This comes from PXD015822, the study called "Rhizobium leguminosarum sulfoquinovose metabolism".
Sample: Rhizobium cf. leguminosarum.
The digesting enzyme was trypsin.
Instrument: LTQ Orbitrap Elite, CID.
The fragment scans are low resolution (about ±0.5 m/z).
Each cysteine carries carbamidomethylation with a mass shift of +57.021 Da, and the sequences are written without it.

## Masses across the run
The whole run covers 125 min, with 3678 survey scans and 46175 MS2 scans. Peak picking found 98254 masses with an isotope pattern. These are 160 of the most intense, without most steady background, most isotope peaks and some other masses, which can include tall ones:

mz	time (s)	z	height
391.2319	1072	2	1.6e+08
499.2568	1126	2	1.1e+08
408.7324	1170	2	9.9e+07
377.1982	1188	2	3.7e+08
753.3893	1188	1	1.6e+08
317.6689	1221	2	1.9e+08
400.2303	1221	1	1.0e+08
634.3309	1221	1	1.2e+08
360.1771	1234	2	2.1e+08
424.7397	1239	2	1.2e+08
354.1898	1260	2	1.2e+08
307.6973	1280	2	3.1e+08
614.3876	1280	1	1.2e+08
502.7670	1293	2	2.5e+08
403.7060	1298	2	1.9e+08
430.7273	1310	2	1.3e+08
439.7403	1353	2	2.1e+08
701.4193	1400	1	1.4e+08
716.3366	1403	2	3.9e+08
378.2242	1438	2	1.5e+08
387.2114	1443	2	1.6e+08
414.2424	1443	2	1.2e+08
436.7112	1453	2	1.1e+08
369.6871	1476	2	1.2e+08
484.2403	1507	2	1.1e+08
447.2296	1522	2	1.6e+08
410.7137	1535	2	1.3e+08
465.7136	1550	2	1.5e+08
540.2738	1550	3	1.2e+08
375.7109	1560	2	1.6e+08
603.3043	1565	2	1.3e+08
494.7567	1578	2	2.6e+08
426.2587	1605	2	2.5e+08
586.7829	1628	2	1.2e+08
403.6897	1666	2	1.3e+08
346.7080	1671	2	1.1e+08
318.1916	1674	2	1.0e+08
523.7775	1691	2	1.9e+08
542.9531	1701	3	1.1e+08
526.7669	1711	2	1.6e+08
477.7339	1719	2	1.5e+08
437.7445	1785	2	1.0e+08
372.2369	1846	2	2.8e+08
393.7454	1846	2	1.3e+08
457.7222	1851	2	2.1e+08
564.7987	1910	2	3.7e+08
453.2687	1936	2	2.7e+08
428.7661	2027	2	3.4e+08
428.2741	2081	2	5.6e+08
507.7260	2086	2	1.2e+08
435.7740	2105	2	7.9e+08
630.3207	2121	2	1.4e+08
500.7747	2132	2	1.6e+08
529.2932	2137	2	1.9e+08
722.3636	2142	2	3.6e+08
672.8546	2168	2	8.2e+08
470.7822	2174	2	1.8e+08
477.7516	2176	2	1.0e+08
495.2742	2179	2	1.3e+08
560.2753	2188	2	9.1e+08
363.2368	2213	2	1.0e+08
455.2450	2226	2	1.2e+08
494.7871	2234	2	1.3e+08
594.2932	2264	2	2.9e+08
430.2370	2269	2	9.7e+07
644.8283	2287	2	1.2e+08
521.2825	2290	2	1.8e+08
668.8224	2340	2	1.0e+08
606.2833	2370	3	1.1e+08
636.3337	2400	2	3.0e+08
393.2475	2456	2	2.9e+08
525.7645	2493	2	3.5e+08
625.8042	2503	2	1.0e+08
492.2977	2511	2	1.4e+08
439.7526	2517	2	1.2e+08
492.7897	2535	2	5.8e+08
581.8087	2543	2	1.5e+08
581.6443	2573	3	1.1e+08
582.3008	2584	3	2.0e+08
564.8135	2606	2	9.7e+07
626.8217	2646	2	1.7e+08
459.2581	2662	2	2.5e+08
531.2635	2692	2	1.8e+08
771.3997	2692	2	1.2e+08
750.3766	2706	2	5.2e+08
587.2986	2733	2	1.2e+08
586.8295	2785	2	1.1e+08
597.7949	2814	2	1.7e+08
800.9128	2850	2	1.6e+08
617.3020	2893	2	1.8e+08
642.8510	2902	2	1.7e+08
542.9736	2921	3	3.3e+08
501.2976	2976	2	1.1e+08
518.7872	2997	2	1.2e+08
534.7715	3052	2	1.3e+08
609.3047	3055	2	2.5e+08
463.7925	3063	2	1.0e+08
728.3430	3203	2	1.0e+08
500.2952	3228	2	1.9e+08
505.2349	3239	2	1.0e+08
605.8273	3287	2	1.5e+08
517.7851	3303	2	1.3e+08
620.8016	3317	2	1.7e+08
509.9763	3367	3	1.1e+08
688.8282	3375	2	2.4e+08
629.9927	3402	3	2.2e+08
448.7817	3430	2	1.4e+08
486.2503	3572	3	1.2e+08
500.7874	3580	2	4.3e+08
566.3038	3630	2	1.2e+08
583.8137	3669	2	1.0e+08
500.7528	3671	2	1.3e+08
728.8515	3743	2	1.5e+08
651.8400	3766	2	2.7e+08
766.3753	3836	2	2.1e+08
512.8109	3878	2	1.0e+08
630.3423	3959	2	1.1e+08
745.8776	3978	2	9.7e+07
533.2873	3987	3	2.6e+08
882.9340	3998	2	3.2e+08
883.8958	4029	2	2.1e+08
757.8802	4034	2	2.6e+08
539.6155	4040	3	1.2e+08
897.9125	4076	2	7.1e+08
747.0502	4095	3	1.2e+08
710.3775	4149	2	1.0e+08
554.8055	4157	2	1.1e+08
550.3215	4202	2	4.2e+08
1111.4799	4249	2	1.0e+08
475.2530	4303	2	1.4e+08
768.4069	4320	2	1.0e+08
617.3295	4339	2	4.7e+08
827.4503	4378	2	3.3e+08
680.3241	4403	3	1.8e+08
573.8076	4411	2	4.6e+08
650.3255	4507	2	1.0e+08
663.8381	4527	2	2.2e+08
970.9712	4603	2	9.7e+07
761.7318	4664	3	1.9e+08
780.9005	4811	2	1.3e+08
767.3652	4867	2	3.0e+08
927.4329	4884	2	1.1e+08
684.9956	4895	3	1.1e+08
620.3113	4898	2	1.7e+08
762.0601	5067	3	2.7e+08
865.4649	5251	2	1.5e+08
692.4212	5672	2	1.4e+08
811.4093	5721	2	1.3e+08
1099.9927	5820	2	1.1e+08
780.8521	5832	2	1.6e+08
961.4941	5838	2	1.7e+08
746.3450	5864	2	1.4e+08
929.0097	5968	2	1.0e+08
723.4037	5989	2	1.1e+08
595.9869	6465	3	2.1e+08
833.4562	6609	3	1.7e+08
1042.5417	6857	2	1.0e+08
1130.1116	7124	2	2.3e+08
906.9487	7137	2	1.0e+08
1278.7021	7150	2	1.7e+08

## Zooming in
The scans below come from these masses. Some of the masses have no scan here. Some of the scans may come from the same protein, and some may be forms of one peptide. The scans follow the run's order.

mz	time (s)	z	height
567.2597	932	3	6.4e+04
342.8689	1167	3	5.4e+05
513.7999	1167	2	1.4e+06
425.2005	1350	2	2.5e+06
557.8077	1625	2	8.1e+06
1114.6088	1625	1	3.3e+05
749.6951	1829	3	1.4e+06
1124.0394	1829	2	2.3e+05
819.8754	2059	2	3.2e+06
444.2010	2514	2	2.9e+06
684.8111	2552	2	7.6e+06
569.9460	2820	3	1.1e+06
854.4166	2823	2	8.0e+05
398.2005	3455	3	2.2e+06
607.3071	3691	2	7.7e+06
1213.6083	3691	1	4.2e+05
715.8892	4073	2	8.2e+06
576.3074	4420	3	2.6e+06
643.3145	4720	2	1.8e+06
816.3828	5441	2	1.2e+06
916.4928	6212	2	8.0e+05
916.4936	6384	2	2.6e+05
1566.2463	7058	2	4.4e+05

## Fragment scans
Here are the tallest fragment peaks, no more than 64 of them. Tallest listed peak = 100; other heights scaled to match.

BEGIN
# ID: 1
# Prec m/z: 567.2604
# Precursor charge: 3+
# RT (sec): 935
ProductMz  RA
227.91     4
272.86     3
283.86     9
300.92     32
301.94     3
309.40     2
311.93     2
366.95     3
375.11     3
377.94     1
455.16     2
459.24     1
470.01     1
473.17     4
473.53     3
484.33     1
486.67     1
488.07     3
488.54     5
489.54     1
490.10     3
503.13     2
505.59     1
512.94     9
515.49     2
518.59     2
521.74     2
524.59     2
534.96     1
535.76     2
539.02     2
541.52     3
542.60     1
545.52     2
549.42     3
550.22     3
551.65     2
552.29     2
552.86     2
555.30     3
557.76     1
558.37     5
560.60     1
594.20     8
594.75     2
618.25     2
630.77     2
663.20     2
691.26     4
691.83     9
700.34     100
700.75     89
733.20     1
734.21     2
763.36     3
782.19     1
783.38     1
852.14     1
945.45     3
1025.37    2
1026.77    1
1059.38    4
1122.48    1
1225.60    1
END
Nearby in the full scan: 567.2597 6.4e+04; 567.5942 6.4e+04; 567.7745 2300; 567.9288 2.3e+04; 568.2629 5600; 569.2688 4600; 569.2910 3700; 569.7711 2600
Proposed peptide: YHPDKNPDDKDAER (99%)
From: a variant or close relative of Chaperone protein DnaJ (dnaJ, B5ZWQ1, Rhizobium leguminosarum)
Fragment assignments:
y3	375.11
y4	490.10
y7^3	283.86
y8	945.45
y9	1059.38
y10^2	594.20
y12^2	700.34
b2	300.92
b13^2	763.36
y12-18^2	691.26
b4 or y13^3	512.94

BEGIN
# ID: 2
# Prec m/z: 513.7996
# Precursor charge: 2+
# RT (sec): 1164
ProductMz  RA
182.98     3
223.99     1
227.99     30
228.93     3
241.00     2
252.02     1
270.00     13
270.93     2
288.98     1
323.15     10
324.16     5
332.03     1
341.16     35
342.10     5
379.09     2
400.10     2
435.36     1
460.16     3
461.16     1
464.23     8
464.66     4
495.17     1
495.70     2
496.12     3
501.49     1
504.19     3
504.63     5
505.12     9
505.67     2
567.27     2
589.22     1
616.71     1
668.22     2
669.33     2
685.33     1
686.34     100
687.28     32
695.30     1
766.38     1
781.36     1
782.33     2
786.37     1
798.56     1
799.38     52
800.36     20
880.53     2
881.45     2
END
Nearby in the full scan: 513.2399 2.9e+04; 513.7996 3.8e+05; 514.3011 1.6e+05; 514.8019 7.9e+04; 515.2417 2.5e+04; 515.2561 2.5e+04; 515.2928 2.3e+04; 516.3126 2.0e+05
Proposed peptide: VKIPEQANK (99%)
From: ABC transporter ATP-binding protein (A4U53_35360, A0A179BAC9, Rhizobium leguminosarum)
Fragment assignments:
y4	460.16
y6	686.34
y7	799.38
y7^2	400.10
y8^2	464.23
b2	227.99
b3	341.16
y6-17	669.33
b3-18	323.15
p-18^2	504.63
y6 13C	687.28
y7 13C	800.36

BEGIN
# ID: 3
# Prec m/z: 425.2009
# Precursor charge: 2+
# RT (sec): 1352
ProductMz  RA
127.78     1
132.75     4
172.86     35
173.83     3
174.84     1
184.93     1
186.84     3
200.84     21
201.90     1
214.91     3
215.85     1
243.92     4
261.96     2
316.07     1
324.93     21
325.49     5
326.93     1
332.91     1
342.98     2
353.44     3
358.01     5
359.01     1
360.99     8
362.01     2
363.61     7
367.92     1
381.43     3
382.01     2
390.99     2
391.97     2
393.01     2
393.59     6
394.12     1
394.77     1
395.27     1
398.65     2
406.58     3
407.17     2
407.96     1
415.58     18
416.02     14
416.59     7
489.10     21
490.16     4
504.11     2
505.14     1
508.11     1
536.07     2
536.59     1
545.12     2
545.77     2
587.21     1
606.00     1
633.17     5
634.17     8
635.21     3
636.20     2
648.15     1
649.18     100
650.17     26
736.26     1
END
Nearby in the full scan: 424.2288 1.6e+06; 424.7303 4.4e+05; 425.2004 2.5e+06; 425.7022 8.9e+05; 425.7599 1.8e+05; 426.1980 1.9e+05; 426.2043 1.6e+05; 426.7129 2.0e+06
Proposed peptide: SLCMNPK (60%); alternatively anything else (40%)
From: ABC transporter ATP-binding protein (A4U53_35360, A0A179BAC9, Rhizobium leguminosarum), if the peptide is right
Fragment assignments:
y2	243.92
y3	358.01
y4	489.10
y5	649.18
y5^2	324.93
b2	200.84
b3	360.99
a2	172.86
p-18^2	416.02
y3 13C	359.01
b3 13C	362.01
y4 13C	490.16
y5 13C	650.17

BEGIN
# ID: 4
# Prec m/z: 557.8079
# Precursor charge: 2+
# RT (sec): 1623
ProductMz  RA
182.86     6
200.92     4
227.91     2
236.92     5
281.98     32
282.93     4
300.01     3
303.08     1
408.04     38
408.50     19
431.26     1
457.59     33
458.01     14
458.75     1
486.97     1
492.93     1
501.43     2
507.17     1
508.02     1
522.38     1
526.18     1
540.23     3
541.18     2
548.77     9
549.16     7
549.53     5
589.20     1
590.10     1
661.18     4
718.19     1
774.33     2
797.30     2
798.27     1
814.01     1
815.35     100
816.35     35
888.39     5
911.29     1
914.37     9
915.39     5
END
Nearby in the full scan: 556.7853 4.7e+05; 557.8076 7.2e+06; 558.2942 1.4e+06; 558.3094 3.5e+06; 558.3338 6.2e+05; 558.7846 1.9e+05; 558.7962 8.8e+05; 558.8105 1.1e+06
Proposed peptide: VTVPEGTQVGK (99%)
From: a variant or close relative of Chaperone protein DnaJ (dnaJ, B5ZWQ1, Rhizobium leguminosarum)
Fragment assignments:
y8	815.35
y8^2	408.04
y9	914.37
y9^2	457.59
b2	200.92
b3	300.01
b2-18	182.86
b3-18	281.98
p-18^2	548.77
y8 13C	816.35
y9 13C	915.39

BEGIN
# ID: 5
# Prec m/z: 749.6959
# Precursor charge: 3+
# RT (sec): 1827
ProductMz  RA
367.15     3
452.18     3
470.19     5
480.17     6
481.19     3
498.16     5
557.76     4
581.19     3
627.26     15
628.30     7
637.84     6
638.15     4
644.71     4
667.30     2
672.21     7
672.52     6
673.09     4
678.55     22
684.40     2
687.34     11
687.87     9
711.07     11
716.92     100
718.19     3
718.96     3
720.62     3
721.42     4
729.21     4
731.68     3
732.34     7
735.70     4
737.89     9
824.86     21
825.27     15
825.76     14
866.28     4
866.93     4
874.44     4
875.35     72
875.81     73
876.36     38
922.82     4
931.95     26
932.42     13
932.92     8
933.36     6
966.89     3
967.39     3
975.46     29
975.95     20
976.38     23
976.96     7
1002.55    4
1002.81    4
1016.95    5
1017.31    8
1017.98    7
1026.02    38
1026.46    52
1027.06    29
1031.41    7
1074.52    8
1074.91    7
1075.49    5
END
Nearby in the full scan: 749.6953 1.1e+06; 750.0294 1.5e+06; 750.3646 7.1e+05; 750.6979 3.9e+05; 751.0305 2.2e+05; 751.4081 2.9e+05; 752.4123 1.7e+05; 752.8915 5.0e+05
Proposed peptide: VPTSITCDVCSGSGAKPGTQPK (99%)
From: Chaperone protein DnaJ (dnaJ, B5ZWQ1, Rhizobium leguminosarum)
Fragment assignments:
y6	627.26
y12^2	557.76
y13^2	637.84
y14^2	687.34
y16^2	824.86
y17^2	875.81
y18^2	931.95
y19^2	975.46
y20^2	1026.46
y21^2	1074.52
y21^3	716.92
b5	498.16
b8	874.44
b20^2	1002.55
b4-18	367.15
b15-18^2	737.89
y14-18^2 or y20-18^3	678.55
y6 13C	628.30

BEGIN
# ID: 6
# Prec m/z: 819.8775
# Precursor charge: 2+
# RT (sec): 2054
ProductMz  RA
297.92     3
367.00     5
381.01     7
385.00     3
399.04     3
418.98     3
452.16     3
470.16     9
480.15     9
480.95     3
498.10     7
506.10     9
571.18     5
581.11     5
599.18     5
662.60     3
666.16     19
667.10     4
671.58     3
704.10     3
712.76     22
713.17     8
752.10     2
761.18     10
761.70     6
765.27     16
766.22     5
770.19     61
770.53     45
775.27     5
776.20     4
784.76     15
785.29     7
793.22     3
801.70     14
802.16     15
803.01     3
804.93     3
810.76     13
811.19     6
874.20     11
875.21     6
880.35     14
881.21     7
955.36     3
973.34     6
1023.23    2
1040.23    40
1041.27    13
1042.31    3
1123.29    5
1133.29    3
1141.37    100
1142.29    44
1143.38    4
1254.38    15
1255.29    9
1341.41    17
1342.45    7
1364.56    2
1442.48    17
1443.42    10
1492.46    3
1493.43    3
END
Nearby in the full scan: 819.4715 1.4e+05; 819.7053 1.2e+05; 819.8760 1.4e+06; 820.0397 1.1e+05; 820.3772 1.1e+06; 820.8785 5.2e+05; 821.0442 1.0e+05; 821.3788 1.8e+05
Against scan 5, this peptide measures about 608.33 Da lighter. The peaks in common include scan 5's b5 and b8. Shifted by that mass, divided by the ion's charge: scan 5's y21^2 to 770.19 (y15^2 here).
Proposed peptide: VPTSITCDVCSGSGAK (99%)
From: Chaperone protein DnaJ (dnaJ, B5ZWQ1, Rhizobium leguminosarum)
Fragment assignments:
y5	418.98
y6	506.10
y7	666.16
y8	765.27
y9	880.35
y10	1040.23
y11	1141.37
y12	1254.38
y13	1341.41
y14	1442.48
y15^2	770.19
b3	297.92
b4	385.00
b5	498.10
b6	599.18
b8	874.20
b9	973.34
b10	1133.29
b13	1364.56
b15	1492.46
y10-17	1023.23
y11-18	1123.29
y14-18^2	712.76
y15-18^2	761.18
b4-18	367.00
b5-18	480.15
b6-18	581.11
b9-18	955.36
a5	470.16
p-18^2	810.76
y7 13C	667.10
y8 13C	766.22
b8 13C	875.21
y9 13C	881.21
y10 13C	1041.27
y11 13C	1142.29
y12 13C	1255.29
y13 13C	1342.45
y14 13C	1443.42
b15 13C	1493.43

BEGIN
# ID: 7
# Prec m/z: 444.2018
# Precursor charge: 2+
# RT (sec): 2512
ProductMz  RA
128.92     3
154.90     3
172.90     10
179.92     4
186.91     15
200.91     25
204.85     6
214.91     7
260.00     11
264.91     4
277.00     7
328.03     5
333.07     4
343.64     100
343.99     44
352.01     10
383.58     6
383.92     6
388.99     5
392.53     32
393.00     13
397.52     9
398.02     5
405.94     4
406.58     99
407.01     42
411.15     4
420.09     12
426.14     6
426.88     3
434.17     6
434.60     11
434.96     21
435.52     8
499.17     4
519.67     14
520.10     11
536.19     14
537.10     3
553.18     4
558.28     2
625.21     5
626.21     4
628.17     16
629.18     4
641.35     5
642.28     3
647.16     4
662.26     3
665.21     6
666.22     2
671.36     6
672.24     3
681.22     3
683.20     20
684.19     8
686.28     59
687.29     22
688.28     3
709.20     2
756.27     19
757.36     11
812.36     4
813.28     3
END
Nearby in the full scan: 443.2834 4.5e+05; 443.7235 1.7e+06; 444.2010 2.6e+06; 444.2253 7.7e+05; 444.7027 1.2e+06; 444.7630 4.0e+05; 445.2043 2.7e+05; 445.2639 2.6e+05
Proposed peptide: MKEFFEG (99%)
From: Chaperone protein DnaJ (dnaJ, B5ZWQ1, Rhizobium leguminosarum)
Fragment assignments:
y3	352.01
y4	499.17
y5	628.17
y6	756.27
b2	260.00
b4	536.19
b5	683.20
b6	812.36
b6^2	406.58
y2-18	186.91
b5-18	665.21
p-18^2	434.96
b4 13C	537.10
y5 13C	629.18
b5 13C	684.19
y6 13C	757.36
b6 13C	813.28

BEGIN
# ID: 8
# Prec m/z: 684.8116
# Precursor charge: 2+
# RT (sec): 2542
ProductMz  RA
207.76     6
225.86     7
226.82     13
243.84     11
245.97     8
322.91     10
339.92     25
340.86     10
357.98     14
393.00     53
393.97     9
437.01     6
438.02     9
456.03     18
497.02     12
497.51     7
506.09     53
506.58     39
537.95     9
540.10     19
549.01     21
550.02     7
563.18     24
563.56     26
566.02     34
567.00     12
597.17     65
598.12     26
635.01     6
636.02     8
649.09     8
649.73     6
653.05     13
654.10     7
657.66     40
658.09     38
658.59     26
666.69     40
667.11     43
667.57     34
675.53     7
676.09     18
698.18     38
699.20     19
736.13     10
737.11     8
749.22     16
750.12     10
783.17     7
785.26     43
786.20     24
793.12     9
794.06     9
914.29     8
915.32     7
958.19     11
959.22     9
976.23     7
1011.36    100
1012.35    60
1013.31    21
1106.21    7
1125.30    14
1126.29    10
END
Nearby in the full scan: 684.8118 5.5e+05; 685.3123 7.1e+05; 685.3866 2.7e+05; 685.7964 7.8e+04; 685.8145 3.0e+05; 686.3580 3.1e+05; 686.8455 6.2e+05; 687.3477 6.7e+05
Proposed peptide: ENNPESTGFFAR (99%)
From: Chaperone protein DnaJ (dnaJ, B5ZWQ1, Rhizobium leguminosarum)
Fragment assignments:
y2	245.97
y3	393.00
y4	540.10
y5	597.17
y6	698.18
y7	785.26
y8	914.29
y9	1011.36
y9^2	506.09
y10	1125.30
y10^2	563.18
b2	243.84
b3	357.98
b9	976.23
b2-18	225.86
b3-18	339.92
b4-18	437.01
b4-17	438.02
b5-18	566.02
b6-18	653.05
b9-18	958.19
b10-17	1106.21
p-18^2	675.53
y3 13C	393.97
y5 13C	598.12
y6 13C	699.20
y7 13C	786.20
y9 13C	1012.35
y10 13C	1126.29

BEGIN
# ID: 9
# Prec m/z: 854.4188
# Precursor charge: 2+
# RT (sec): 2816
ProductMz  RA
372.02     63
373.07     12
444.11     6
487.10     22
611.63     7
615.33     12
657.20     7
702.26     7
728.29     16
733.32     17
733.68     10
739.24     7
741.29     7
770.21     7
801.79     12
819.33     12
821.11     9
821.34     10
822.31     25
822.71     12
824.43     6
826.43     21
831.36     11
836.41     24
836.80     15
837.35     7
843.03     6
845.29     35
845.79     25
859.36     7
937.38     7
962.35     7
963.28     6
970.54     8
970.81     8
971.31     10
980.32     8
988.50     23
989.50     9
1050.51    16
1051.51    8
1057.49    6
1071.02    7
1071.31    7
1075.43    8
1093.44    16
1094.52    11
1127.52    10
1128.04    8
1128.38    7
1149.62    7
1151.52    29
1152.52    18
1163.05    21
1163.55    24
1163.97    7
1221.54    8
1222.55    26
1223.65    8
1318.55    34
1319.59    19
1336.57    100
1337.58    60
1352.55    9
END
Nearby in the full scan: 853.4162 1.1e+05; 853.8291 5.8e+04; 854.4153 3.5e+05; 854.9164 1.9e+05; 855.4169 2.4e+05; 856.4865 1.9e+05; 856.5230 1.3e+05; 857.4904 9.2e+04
Proposed peptide: EINEAYEMLKDPQK (99%)
From: Chaperone protein DnaJ (dnaJ, B5ZWQ1, Rhizobium leguminosarum)
Fragment assignments:
y3	372.02
y4	487.10
y5	615.33
y6	728.29
y7	859.36
y8	988.50
y9	1151.52
y10	1222.55
y12^2	733.32
b8	980.32
b9	1093.44
b10	1221.54
b11	1336.57
b6-18	702.26
b7-18	831.36
b8-18	962.35
b9-18	1075.43
b11-18	1318.55
a7	821.34
p-18^2	845.29
y3 13C	373.07
y8 13C	989.50
b9 13C	1094.52
y9 13C	1152.52
y10 13C	1223.65
b11-18 13C	1319.59
b11 13C	1337.58

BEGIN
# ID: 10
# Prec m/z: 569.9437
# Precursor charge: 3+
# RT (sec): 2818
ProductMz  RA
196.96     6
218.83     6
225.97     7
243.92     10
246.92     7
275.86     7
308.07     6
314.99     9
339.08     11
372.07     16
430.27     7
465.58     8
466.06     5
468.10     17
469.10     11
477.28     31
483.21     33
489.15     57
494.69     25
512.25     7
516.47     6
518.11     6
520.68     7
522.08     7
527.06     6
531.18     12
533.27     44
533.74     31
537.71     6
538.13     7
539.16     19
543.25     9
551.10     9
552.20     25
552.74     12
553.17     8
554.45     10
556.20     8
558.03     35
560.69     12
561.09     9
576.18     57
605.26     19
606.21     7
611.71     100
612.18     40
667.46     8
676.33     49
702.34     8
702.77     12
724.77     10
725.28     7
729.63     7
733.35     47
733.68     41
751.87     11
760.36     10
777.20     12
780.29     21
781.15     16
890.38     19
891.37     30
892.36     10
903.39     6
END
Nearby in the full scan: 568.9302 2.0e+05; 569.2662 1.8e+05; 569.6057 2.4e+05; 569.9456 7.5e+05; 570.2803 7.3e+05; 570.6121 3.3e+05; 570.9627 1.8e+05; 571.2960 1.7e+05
Proposed peptide: EINEAYEMLKDPQK (95%)
From: Chaperone protein DnaJ (dnaJ, B5ZWQ1, Rhizobium leguminosarum)
Fragment assignments:
y3	372.07
y7^2	430.27
y8^2	494.69
y9^2	576.18
y10^2	612.18
y11^2	676.33
y12^2	733.35
y11-18^2	667.46
b3-18	339.08
b5-18	539.16
b6-18	702.34

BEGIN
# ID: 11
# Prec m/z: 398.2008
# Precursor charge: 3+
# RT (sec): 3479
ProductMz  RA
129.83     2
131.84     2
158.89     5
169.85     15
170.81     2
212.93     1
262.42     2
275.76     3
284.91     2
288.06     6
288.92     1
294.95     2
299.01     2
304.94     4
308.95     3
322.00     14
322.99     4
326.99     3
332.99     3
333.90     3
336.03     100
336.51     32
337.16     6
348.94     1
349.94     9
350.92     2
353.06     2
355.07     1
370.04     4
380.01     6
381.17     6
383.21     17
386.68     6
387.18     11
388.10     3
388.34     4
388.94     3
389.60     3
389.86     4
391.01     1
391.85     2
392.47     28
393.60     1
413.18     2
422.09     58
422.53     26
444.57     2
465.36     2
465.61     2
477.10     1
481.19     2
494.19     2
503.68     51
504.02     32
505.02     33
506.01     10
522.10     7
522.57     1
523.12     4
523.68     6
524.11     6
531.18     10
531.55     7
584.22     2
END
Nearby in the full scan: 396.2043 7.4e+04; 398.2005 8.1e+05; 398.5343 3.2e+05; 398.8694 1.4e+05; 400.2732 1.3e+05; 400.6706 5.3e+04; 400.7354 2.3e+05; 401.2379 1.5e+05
Proposed peptide: WYGDFHVLR (99%)
From: ABC transporter ATP-binding protein (A4U53_35360, A0A179BAC9, Rhizobium leguminosarum)
Fragment assignments:
y2	288.06
y3	387.18
y7^2	422.09
y8^2	503.68
b2	349.94
b4	522.10
a2	322.00
y5^2 or y8^3	336.03
p-18^3	392.47
b2 13C	350.92
y3 13C	388.10

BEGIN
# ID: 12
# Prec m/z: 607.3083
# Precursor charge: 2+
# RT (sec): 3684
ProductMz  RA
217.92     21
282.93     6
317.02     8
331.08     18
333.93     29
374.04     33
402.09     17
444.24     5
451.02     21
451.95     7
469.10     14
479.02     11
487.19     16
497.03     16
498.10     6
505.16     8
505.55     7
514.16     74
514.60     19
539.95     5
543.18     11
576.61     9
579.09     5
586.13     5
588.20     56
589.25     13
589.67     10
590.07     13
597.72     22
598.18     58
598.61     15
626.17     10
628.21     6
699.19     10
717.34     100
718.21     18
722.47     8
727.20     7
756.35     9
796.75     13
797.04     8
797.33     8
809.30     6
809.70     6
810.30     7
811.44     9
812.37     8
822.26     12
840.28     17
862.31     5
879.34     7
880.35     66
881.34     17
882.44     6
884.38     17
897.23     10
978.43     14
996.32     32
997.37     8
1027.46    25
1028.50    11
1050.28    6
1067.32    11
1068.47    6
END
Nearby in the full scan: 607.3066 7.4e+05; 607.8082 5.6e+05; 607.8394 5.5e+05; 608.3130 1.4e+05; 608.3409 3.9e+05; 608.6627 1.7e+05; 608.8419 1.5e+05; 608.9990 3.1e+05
Proposed peptide: ADFYETLGVAK (99%)
From: Chaperone protein DnaJ (dnaJ, B5ZWQ1, Rhizobium leguminosarum)
Fragment assignments:
y2	217.92
y3	317.02
y4	374.04
y5	487.19
y6	588.20
y7	717.34
y8	880.35
y9	1027.46
y9^2	514.16
b3	333.93
b4	497.03
b5	626.17
b6	727.20
b7	840.28
b8	897.23
b9	996.32
b10	1067.32
y8-18	862.31
b4-18	479.02
b7-18	822.26
b8-18	879.34
a4	469.10
a6 or y7-18	699.19
p-18^2	598.18
b4 13C	498.10
y6 13C	589.25
y7 13C	718.21
y8 13C	881.34
b9 13C	997.37
y9 13C	1028.50
b10 13C	1068.47

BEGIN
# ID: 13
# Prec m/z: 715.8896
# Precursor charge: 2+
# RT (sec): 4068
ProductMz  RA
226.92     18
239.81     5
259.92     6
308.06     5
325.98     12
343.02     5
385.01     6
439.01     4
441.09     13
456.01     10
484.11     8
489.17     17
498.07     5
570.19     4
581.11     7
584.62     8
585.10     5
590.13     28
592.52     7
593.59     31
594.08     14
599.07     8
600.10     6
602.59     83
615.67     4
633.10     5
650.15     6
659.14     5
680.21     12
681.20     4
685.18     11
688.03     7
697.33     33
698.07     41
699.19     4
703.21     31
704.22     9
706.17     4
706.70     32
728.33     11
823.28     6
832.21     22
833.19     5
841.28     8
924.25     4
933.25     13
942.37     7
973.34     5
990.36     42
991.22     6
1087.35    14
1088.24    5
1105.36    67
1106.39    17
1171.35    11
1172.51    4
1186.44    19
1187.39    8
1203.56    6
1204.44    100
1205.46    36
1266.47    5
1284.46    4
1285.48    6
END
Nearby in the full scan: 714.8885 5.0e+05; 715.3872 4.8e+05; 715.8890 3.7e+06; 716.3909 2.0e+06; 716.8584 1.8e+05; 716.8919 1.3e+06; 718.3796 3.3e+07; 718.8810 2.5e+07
Proposed peptide: IIVDGTELTNDLK (99%)
From: ABC transporter ATP-binding protein (A4U53_35360, A0A179BAC9, Rhizobium leguminosarum)
Fragment assignments:
y2	259.92
y4	489.17
y5	590.13
y6	703.21
y7	832.21
y8	933.25
y9	990.36
y10	1105.36
y11	1204.44
y11^2	602.59
y12^2	659.14
b2	226.92
b3	325.98
b4	441.09
b5	498.07
b6	599.07
b7	728.33
b8	841.28
b9	942.37
b11	1171.35
b12	1284.46
y6-18	685.18
y9-17	973.34
y10-18	1087.35
y11-18	1186.44
b3-18	308.06
b6-18	581.11
b8-18	823.28
b9-18	924.25
b12-18	1266.47
p-18^2	706.70
y6 13C	704.22
y7 13C	833.19
y9 13C	991.22
y10 13C	1106.39
b11 13C	1172.51
y11 13C	1205.46

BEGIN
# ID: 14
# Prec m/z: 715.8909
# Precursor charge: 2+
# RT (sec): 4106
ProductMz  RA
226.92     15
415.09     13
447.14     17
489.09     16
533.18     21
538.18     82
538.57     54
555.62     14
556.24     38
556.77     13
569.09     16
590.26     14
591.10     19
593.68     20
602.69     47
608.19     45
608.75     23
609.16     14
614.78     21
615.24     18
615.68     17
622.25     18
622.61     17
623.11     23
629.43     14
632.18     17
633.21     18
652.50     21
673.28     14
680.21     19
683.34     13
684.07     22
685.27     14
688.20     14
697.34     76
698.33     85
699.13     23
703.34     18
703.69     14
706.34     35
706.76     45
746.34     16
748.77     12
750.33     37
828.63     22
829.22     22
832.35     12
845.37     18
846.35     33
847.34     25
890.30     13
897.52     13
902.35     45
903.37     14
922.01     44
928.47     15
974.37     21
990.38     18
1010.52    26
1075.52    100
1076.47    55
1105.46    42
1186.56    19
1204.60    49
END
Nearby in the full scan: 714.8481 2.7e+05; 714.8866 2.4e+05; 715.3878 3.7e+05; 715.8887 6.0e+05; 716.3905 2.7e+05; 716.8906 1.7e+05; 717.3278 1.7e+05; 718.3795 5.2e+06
The same precursor as scan 13. Shared peaks include that scan's y4, y5, y6, y7, y9, y10, y11 and y11^2.
Proposed peptide: IIVDGTELTNDLK (90%)
From: ABC transporter ATP-binding protein (A4U53_35360, A0A179BAC9, Rhizobium leguminosarum)
Fragment assignments:
y4	489.09
y5	590.26
y6	703.34
y7	832.35
y9	990.38
y10	1105.46
y11	1204.60
y11^2	602.69
y11-18	1186.56
p-18^2	706.76

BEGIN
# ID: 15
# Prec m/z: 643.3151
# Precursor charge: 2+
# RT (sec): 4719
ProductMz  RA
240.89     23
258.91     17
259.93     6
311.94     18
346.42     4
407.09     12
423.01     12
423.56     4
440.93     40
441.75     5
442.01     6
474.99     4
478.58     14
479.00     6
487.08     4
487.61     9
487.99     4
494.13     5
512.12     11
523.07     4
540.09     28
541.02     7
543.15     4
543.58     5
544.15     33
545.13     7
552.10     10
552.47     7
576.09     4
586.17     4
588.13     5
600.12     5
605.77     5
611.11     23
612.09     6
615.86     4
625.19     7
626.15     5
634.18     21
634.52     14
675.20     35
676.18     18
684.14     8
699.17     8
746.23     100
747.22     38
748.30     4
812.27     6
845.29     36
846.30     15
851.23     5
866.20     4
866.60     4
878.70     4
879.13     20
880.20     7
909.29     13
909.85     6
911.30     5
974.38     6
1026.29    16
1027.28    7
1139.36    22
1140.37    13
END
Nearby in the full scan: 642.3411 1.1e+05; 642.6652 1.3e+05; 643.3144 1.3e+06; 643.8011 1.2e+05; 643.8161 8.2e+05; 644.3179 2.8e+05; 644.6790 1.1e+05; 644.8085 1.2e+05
Proposed peptide: (-17.03)-QAEEVAMHFLK (99%)
From: ABC transporter ATP-binding protein (A4U53_35360, A0A179BAC9, Rhizobium leguminosarum)
Fragment assignments:
y3	407.09
y4	544.15
y5	675.20
y6	746.23
y7	845.29
y8	974.38
y8^2	487.61
y9^2	552.10
b3	311.94
b4	440.93
b5	540.09
b6	611.11
b8	879.13
b9	1026.29
b10	1139.36
y8-18^2	478.58
b4-18	423.01
b5-17	523.07
a5	512.12
a8	851.23
p-18^2	634.18
b4 13C	441.75
b5 13C	541.02
y4 13C	545.13
b6 13C	612.09
y5 13C	676.18
y6 13C	747.22
y7 13C	846.30
b8 13C	880.20
b9 13C	1027.28
b10 13C	1140.37

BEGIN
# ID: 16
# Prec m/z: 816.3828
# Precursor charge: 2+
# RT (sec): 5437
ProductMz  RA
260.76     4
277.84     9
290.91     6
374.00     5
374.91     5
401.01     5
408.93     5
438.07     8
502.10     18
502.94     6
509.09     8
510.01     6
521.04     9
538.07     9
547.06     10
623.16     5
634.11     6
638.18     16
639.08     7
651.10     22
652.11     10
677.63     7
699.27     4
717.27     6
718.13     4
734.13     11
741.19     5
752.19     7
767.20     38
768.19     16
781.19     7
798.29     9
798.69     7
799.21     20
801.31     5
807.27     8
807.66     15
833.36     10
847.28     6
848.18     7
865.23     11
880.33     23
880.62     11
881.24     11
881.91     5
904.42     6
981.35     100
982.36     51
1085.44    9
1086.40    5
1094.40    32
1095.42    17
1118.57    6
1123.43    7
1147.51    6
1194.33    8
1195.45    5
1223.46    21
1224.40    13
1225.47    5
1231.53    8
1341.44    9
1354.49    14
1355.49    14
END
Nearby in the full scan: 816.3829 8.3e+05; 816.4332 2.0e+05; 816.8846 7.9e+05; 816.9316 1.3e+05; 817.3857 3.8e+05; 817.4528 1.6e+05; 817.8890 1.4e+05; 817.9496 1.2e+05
Proposed peptide: YNMEITLEEAFSGK (99%)
From: Chaperone protein DnaJ (dnaJ, B5ZWQ1, Rhizobium leguminosarum)
Fragment assignments:
y3	290.91
y4	438.07
y5	509.09
y6	638.18
y7	767.20
y8	880.33
y9	981.35
y10	1094.40
y11	1223.46
y12	1354.49
y12^2	677.63
b2	277.84
b3	408.93
b4	538.07
b5	651.10
b6	752.19
b7	865.23
b9	1123.43
b10	1194.33
b11	1341.44
b4-17	521.04
b5-17	634.11
b6-18	734.13
b7-18	847.28
b7-17	848.18
a5	623.16
p-18^2	807.27
y6 13C	639.08
b5 13C	652.11
y7 13C	768.19
y9 13C	982.36
y10 13C	1095.42
b10 13C	1195.45
y11 13C	1224.40
y12 13C	1355.49

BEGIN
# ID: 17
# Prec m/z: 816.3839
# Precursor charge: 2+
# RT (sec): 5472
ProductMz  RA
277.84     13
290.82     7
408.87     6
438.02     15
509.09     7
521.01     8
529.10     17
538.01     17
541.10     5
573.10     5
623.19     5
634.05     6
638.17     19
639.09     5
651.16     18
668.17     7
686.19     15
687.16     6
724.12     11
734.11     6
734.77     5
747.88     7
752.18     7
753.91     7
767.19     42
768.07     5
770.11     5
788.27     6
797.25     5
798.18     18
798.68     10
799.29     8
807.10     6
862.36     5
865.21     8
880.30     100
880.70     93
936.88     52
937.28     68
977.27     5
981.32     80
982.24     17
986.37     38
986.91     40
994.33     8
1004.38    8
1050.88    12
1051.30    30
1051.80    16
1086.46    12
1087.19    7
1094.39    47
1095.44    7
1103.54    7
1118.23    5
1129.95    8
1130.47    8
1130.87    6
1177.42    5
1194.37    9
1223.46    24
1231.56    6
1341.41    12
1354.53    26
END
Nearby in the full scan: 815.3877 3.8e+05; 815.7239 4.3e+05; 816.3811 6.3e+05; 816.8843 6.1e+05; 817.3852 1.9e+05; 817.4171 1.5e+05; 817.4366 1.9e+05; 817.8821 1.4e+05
The same precursor as scan 16. The peaks in common include that scan's y5, y6, y7, y8, y9, y10, y11 and y12.
Proposed peptide: YNMEITLEEAFSGK (99%)
From: Chaperone protein DnaJ (dnaJ, B5ZWQ1, Rhizobium leguminosarum)
Fragment assignments:
y4	438.02
y5	509.09
y6	638.17
y7	767.19
y8	880.30
y9	981.32
y10	1094.39
y11	1223.46
y12	1354.53
y13^2	734.77
b2	277.84
b3	408.87
b4	538.01
b5	651.16
b6	752.18
b7	865.21
b8	994.33
b10	1194.37
b11	1341.41
y8-18	862.36
b4-17	521.01
b5-17	634.05
b6-18	734.11
b8-17	977.27
b10-17	1177.42
a5	623.19
a6	724.12
y6 13C	639.09
y7 13C	768.07
y9 13C	982.24

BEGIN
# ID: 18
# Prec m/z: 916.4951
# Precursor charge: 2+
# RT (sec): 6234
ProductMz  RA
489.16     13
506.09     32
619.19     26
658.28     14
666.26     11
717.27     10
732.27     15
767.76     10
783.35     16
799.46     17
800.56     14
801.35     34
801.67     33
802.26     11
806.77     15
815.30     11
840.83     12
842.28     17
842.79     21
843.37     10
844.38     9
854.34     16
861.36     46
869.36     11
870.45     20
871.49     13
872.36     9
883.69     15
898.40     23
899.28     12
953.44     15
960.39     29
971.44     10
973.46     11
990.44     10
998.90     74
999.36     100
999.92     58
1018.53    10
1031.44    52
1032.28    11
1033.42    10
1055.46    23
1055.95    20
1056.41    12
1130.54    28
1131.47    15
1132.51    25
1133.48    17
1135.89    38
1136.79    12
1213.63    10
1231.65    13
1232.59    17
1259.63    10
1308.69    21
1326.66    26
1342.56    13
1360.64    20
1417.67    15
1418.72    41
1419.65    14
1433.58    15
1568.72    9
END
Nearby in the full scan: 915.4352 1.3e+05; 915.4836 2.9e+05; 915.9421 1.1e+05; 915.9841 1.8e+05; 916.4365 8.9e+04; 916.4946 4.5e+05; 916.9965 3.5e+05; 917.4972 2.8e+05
Proposed peptide: LTVSATEVAVEIINMNK (99%)
From: ABC transporter ATP-binding protein (A4U53_35360, A0A179BAC9, Rhizobium leguminosarum)
Fragment assignments:
y4	506.09
y5	619.19
y6	732.27
y7	861.36
y8	960.39
y9	1031.44
y10	1130.54
y11	1259.63
y12	1360.64
b8	801.35
b10	971.44
b12	1213.63
b13	1326.66
y4-17	489.16
b8-18	783.35
b9-18	854.34
b10-18	953.44
b13-18	1308.69
y9 13C	1032.28
y10 13C	1131.47

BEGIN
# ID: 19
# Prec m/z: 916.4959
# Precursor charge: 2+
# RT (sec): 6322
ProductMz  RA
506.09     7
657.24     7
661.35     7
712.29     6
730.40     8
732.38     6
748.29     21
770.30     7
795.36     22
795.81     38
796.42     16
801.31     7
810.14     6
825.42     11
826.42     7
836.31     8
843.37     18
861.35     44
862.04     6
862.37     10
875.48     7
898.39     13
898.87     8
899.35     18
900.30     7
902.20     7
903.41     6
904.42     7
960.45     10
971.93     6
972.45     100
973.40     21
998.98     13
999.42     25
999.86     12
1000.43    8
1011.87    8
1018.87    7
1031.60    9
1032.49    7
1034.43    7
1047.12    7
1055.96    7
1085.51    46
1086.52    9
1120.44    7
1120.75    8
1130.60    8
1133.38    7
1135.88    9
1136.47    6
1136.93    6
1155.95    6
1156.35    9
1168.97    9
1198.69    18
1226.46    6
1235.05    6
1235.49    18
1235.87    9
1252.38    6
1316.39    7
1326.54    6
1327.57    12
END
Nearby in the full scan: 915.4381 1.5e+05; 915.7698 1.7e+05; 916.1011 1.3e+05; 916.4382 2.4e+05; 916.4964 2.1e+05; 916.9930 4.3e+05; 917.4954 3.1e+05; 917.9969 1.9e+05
The same precursor as scan 18. Recurring here: that scan's b8, b13, y4, y6, y7, y8, y9 and y10.
Proposed peptide: LTVSATEVAVEIINMNK (90%)
From: ABC transporter ATP-binding protein (A4U53_35360, A0A179BAC9, Rhizobium leguminosarum)
Fragment assignments:
y4	506.09
y6	732.38
y7	861.35
y8	960.45
y9	1031.60
y10	1130.60
b8	801.31
b13	1326.54
y7-18	843.37
y9 13C	1032.49

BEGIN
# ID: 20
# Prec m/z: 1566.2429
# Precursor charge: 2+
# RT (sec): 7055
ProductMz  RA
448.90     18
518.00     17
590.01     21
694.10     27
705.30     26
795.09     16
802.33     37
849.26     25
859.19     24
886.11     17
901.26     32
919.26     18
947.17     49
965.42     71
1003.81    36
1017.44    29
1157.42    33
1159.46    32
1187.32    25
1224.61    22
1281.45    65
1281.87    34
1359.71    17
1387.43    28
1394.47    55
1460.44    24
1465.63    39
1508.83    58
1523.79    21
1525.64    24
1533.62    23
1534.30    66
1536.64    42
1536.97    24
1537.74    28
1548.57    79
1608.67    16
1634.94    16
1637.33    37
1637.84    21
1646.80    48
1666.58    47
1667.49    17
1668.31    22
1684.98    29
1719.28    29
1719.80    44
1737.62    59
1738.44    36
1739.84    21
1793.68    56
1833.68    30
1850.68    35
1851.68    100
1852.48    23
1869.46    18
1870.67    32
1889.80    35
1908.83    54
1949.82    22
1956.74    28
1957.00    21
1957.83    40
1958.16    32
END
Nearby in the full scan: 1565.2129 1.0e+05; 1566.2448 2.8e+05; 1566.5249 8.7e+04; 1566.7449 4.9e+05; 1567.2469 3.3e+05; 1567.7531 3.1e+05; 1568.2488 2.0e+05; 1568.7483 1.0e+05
Proposed peptide: DGADLYCAVPISMTTAALGGTFDVATLDGTK (99%)
From: Chaperone protein DnaJ (dnaJ, B5ZWQ1, Rhizobium leguminosarum)
Fragment assignments:
y7	705.30
y9	919.26
y12	1224.61
y13	1281.45
y14	1394.47
y15	1465.63
y16	1536.64
y17	1637.84
y20	1956.74
y30^2	1508.83
b7	795.09
b9	965.42
b16	1666.58
b17	1737.62
b18	1850.68
b9-18	947.17
b11-18	1157.42
b16 13C	1667.49
b17 13C	1738.44

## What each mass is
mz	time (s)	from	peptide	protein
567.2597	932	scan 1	YHPDKNPDDKDAER	a variant or close relative of dnaJ
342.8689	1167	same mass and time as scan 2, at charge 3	VKIPEQANK	ABC transporter ATP-binding protein (A0A179BAC9)
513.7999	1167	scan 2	VKIPEQANK	ABC transporter ATP-binding protein (A0A179BAC9)
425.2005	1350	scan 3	SLCMNPK (uncertain)	ABC transporter ATP-binding protein (A0A179BAC9), if the peptide is right
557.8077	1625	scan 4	VTVPEGTQVGK	a variant or close relative of dnaJ
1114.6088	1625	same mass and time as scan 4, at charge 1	VTVPEGTQVGK	a variant or close relative of dnaJ
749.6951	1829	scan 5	VPTSITCDVCSGSGAKPGTQPK	dnaJ
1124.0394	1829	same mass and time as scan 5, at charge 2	VPTSITCDVCSGSGAKPGTQPK	dnaJ
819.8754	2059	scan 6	VPTSITCDVCSGSGAK	dnaJ
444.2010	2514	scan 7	MKEFFEG	dnaJ
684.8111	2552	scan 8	ENNPESTGFFAR	dnaJ
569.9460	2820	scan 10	EINEAYEMLKDPQK	dnaJ
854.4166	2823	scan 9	EINEAYEMLKDPQK	dnaJ
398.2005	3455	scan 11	WYGDFHVLR	ABC transporter ATP-binding protein (A0A179BAC9)
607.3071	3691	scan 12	ADFYETLGVAK	dnaJ
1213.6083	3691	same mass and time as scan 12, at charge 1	ADFYETLGVAK	dnaJ
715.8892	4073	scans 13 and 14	IIVDGTELTNDLK	ABC transporter ATP-binding protein (A0A179BAC9)
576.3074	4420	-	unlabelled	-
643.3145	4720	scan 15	(-17.03)-QAEEVAMHFLK	ABC transporter ATP-binding protein (A0A179BAC9)
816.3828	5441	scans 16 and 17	YNMEITLEEAFSGK	dnaJ
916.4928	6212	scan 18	LTVSATEVAVEIINMNK	ABC transporter ATP-binding protein (A0A179BAC9)
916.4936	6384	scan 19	LTVSATEVAVEIINMNK	ABC transporter ATP-binding protein (A0A179BAC9)
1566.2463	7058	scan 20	DGADLYCAVPISMTTAALGGTFDVATLDGTK	dnaJ

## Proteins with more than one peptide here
- Scans 1, 4, 5, 6, 7, 8, 9, 10, 12, 16, 17 and 20: 10 peptides of Chaperone protein DnaJ (dnaJ, B5ZWQ1, Rhizobium leguminosarum) or of its close relatives.
- Scans 2, 11, 13, 14, 15, 18 and 19: 5 peptides of ABC transporter ATP-binding protein (A4U53_35360, A0A179BAC9, Rhizobium leguminosarum). These scans cover residues 9-34, 74-86, 128-138 and 140-148 of its 257 residues. Scan 3 may belong here too.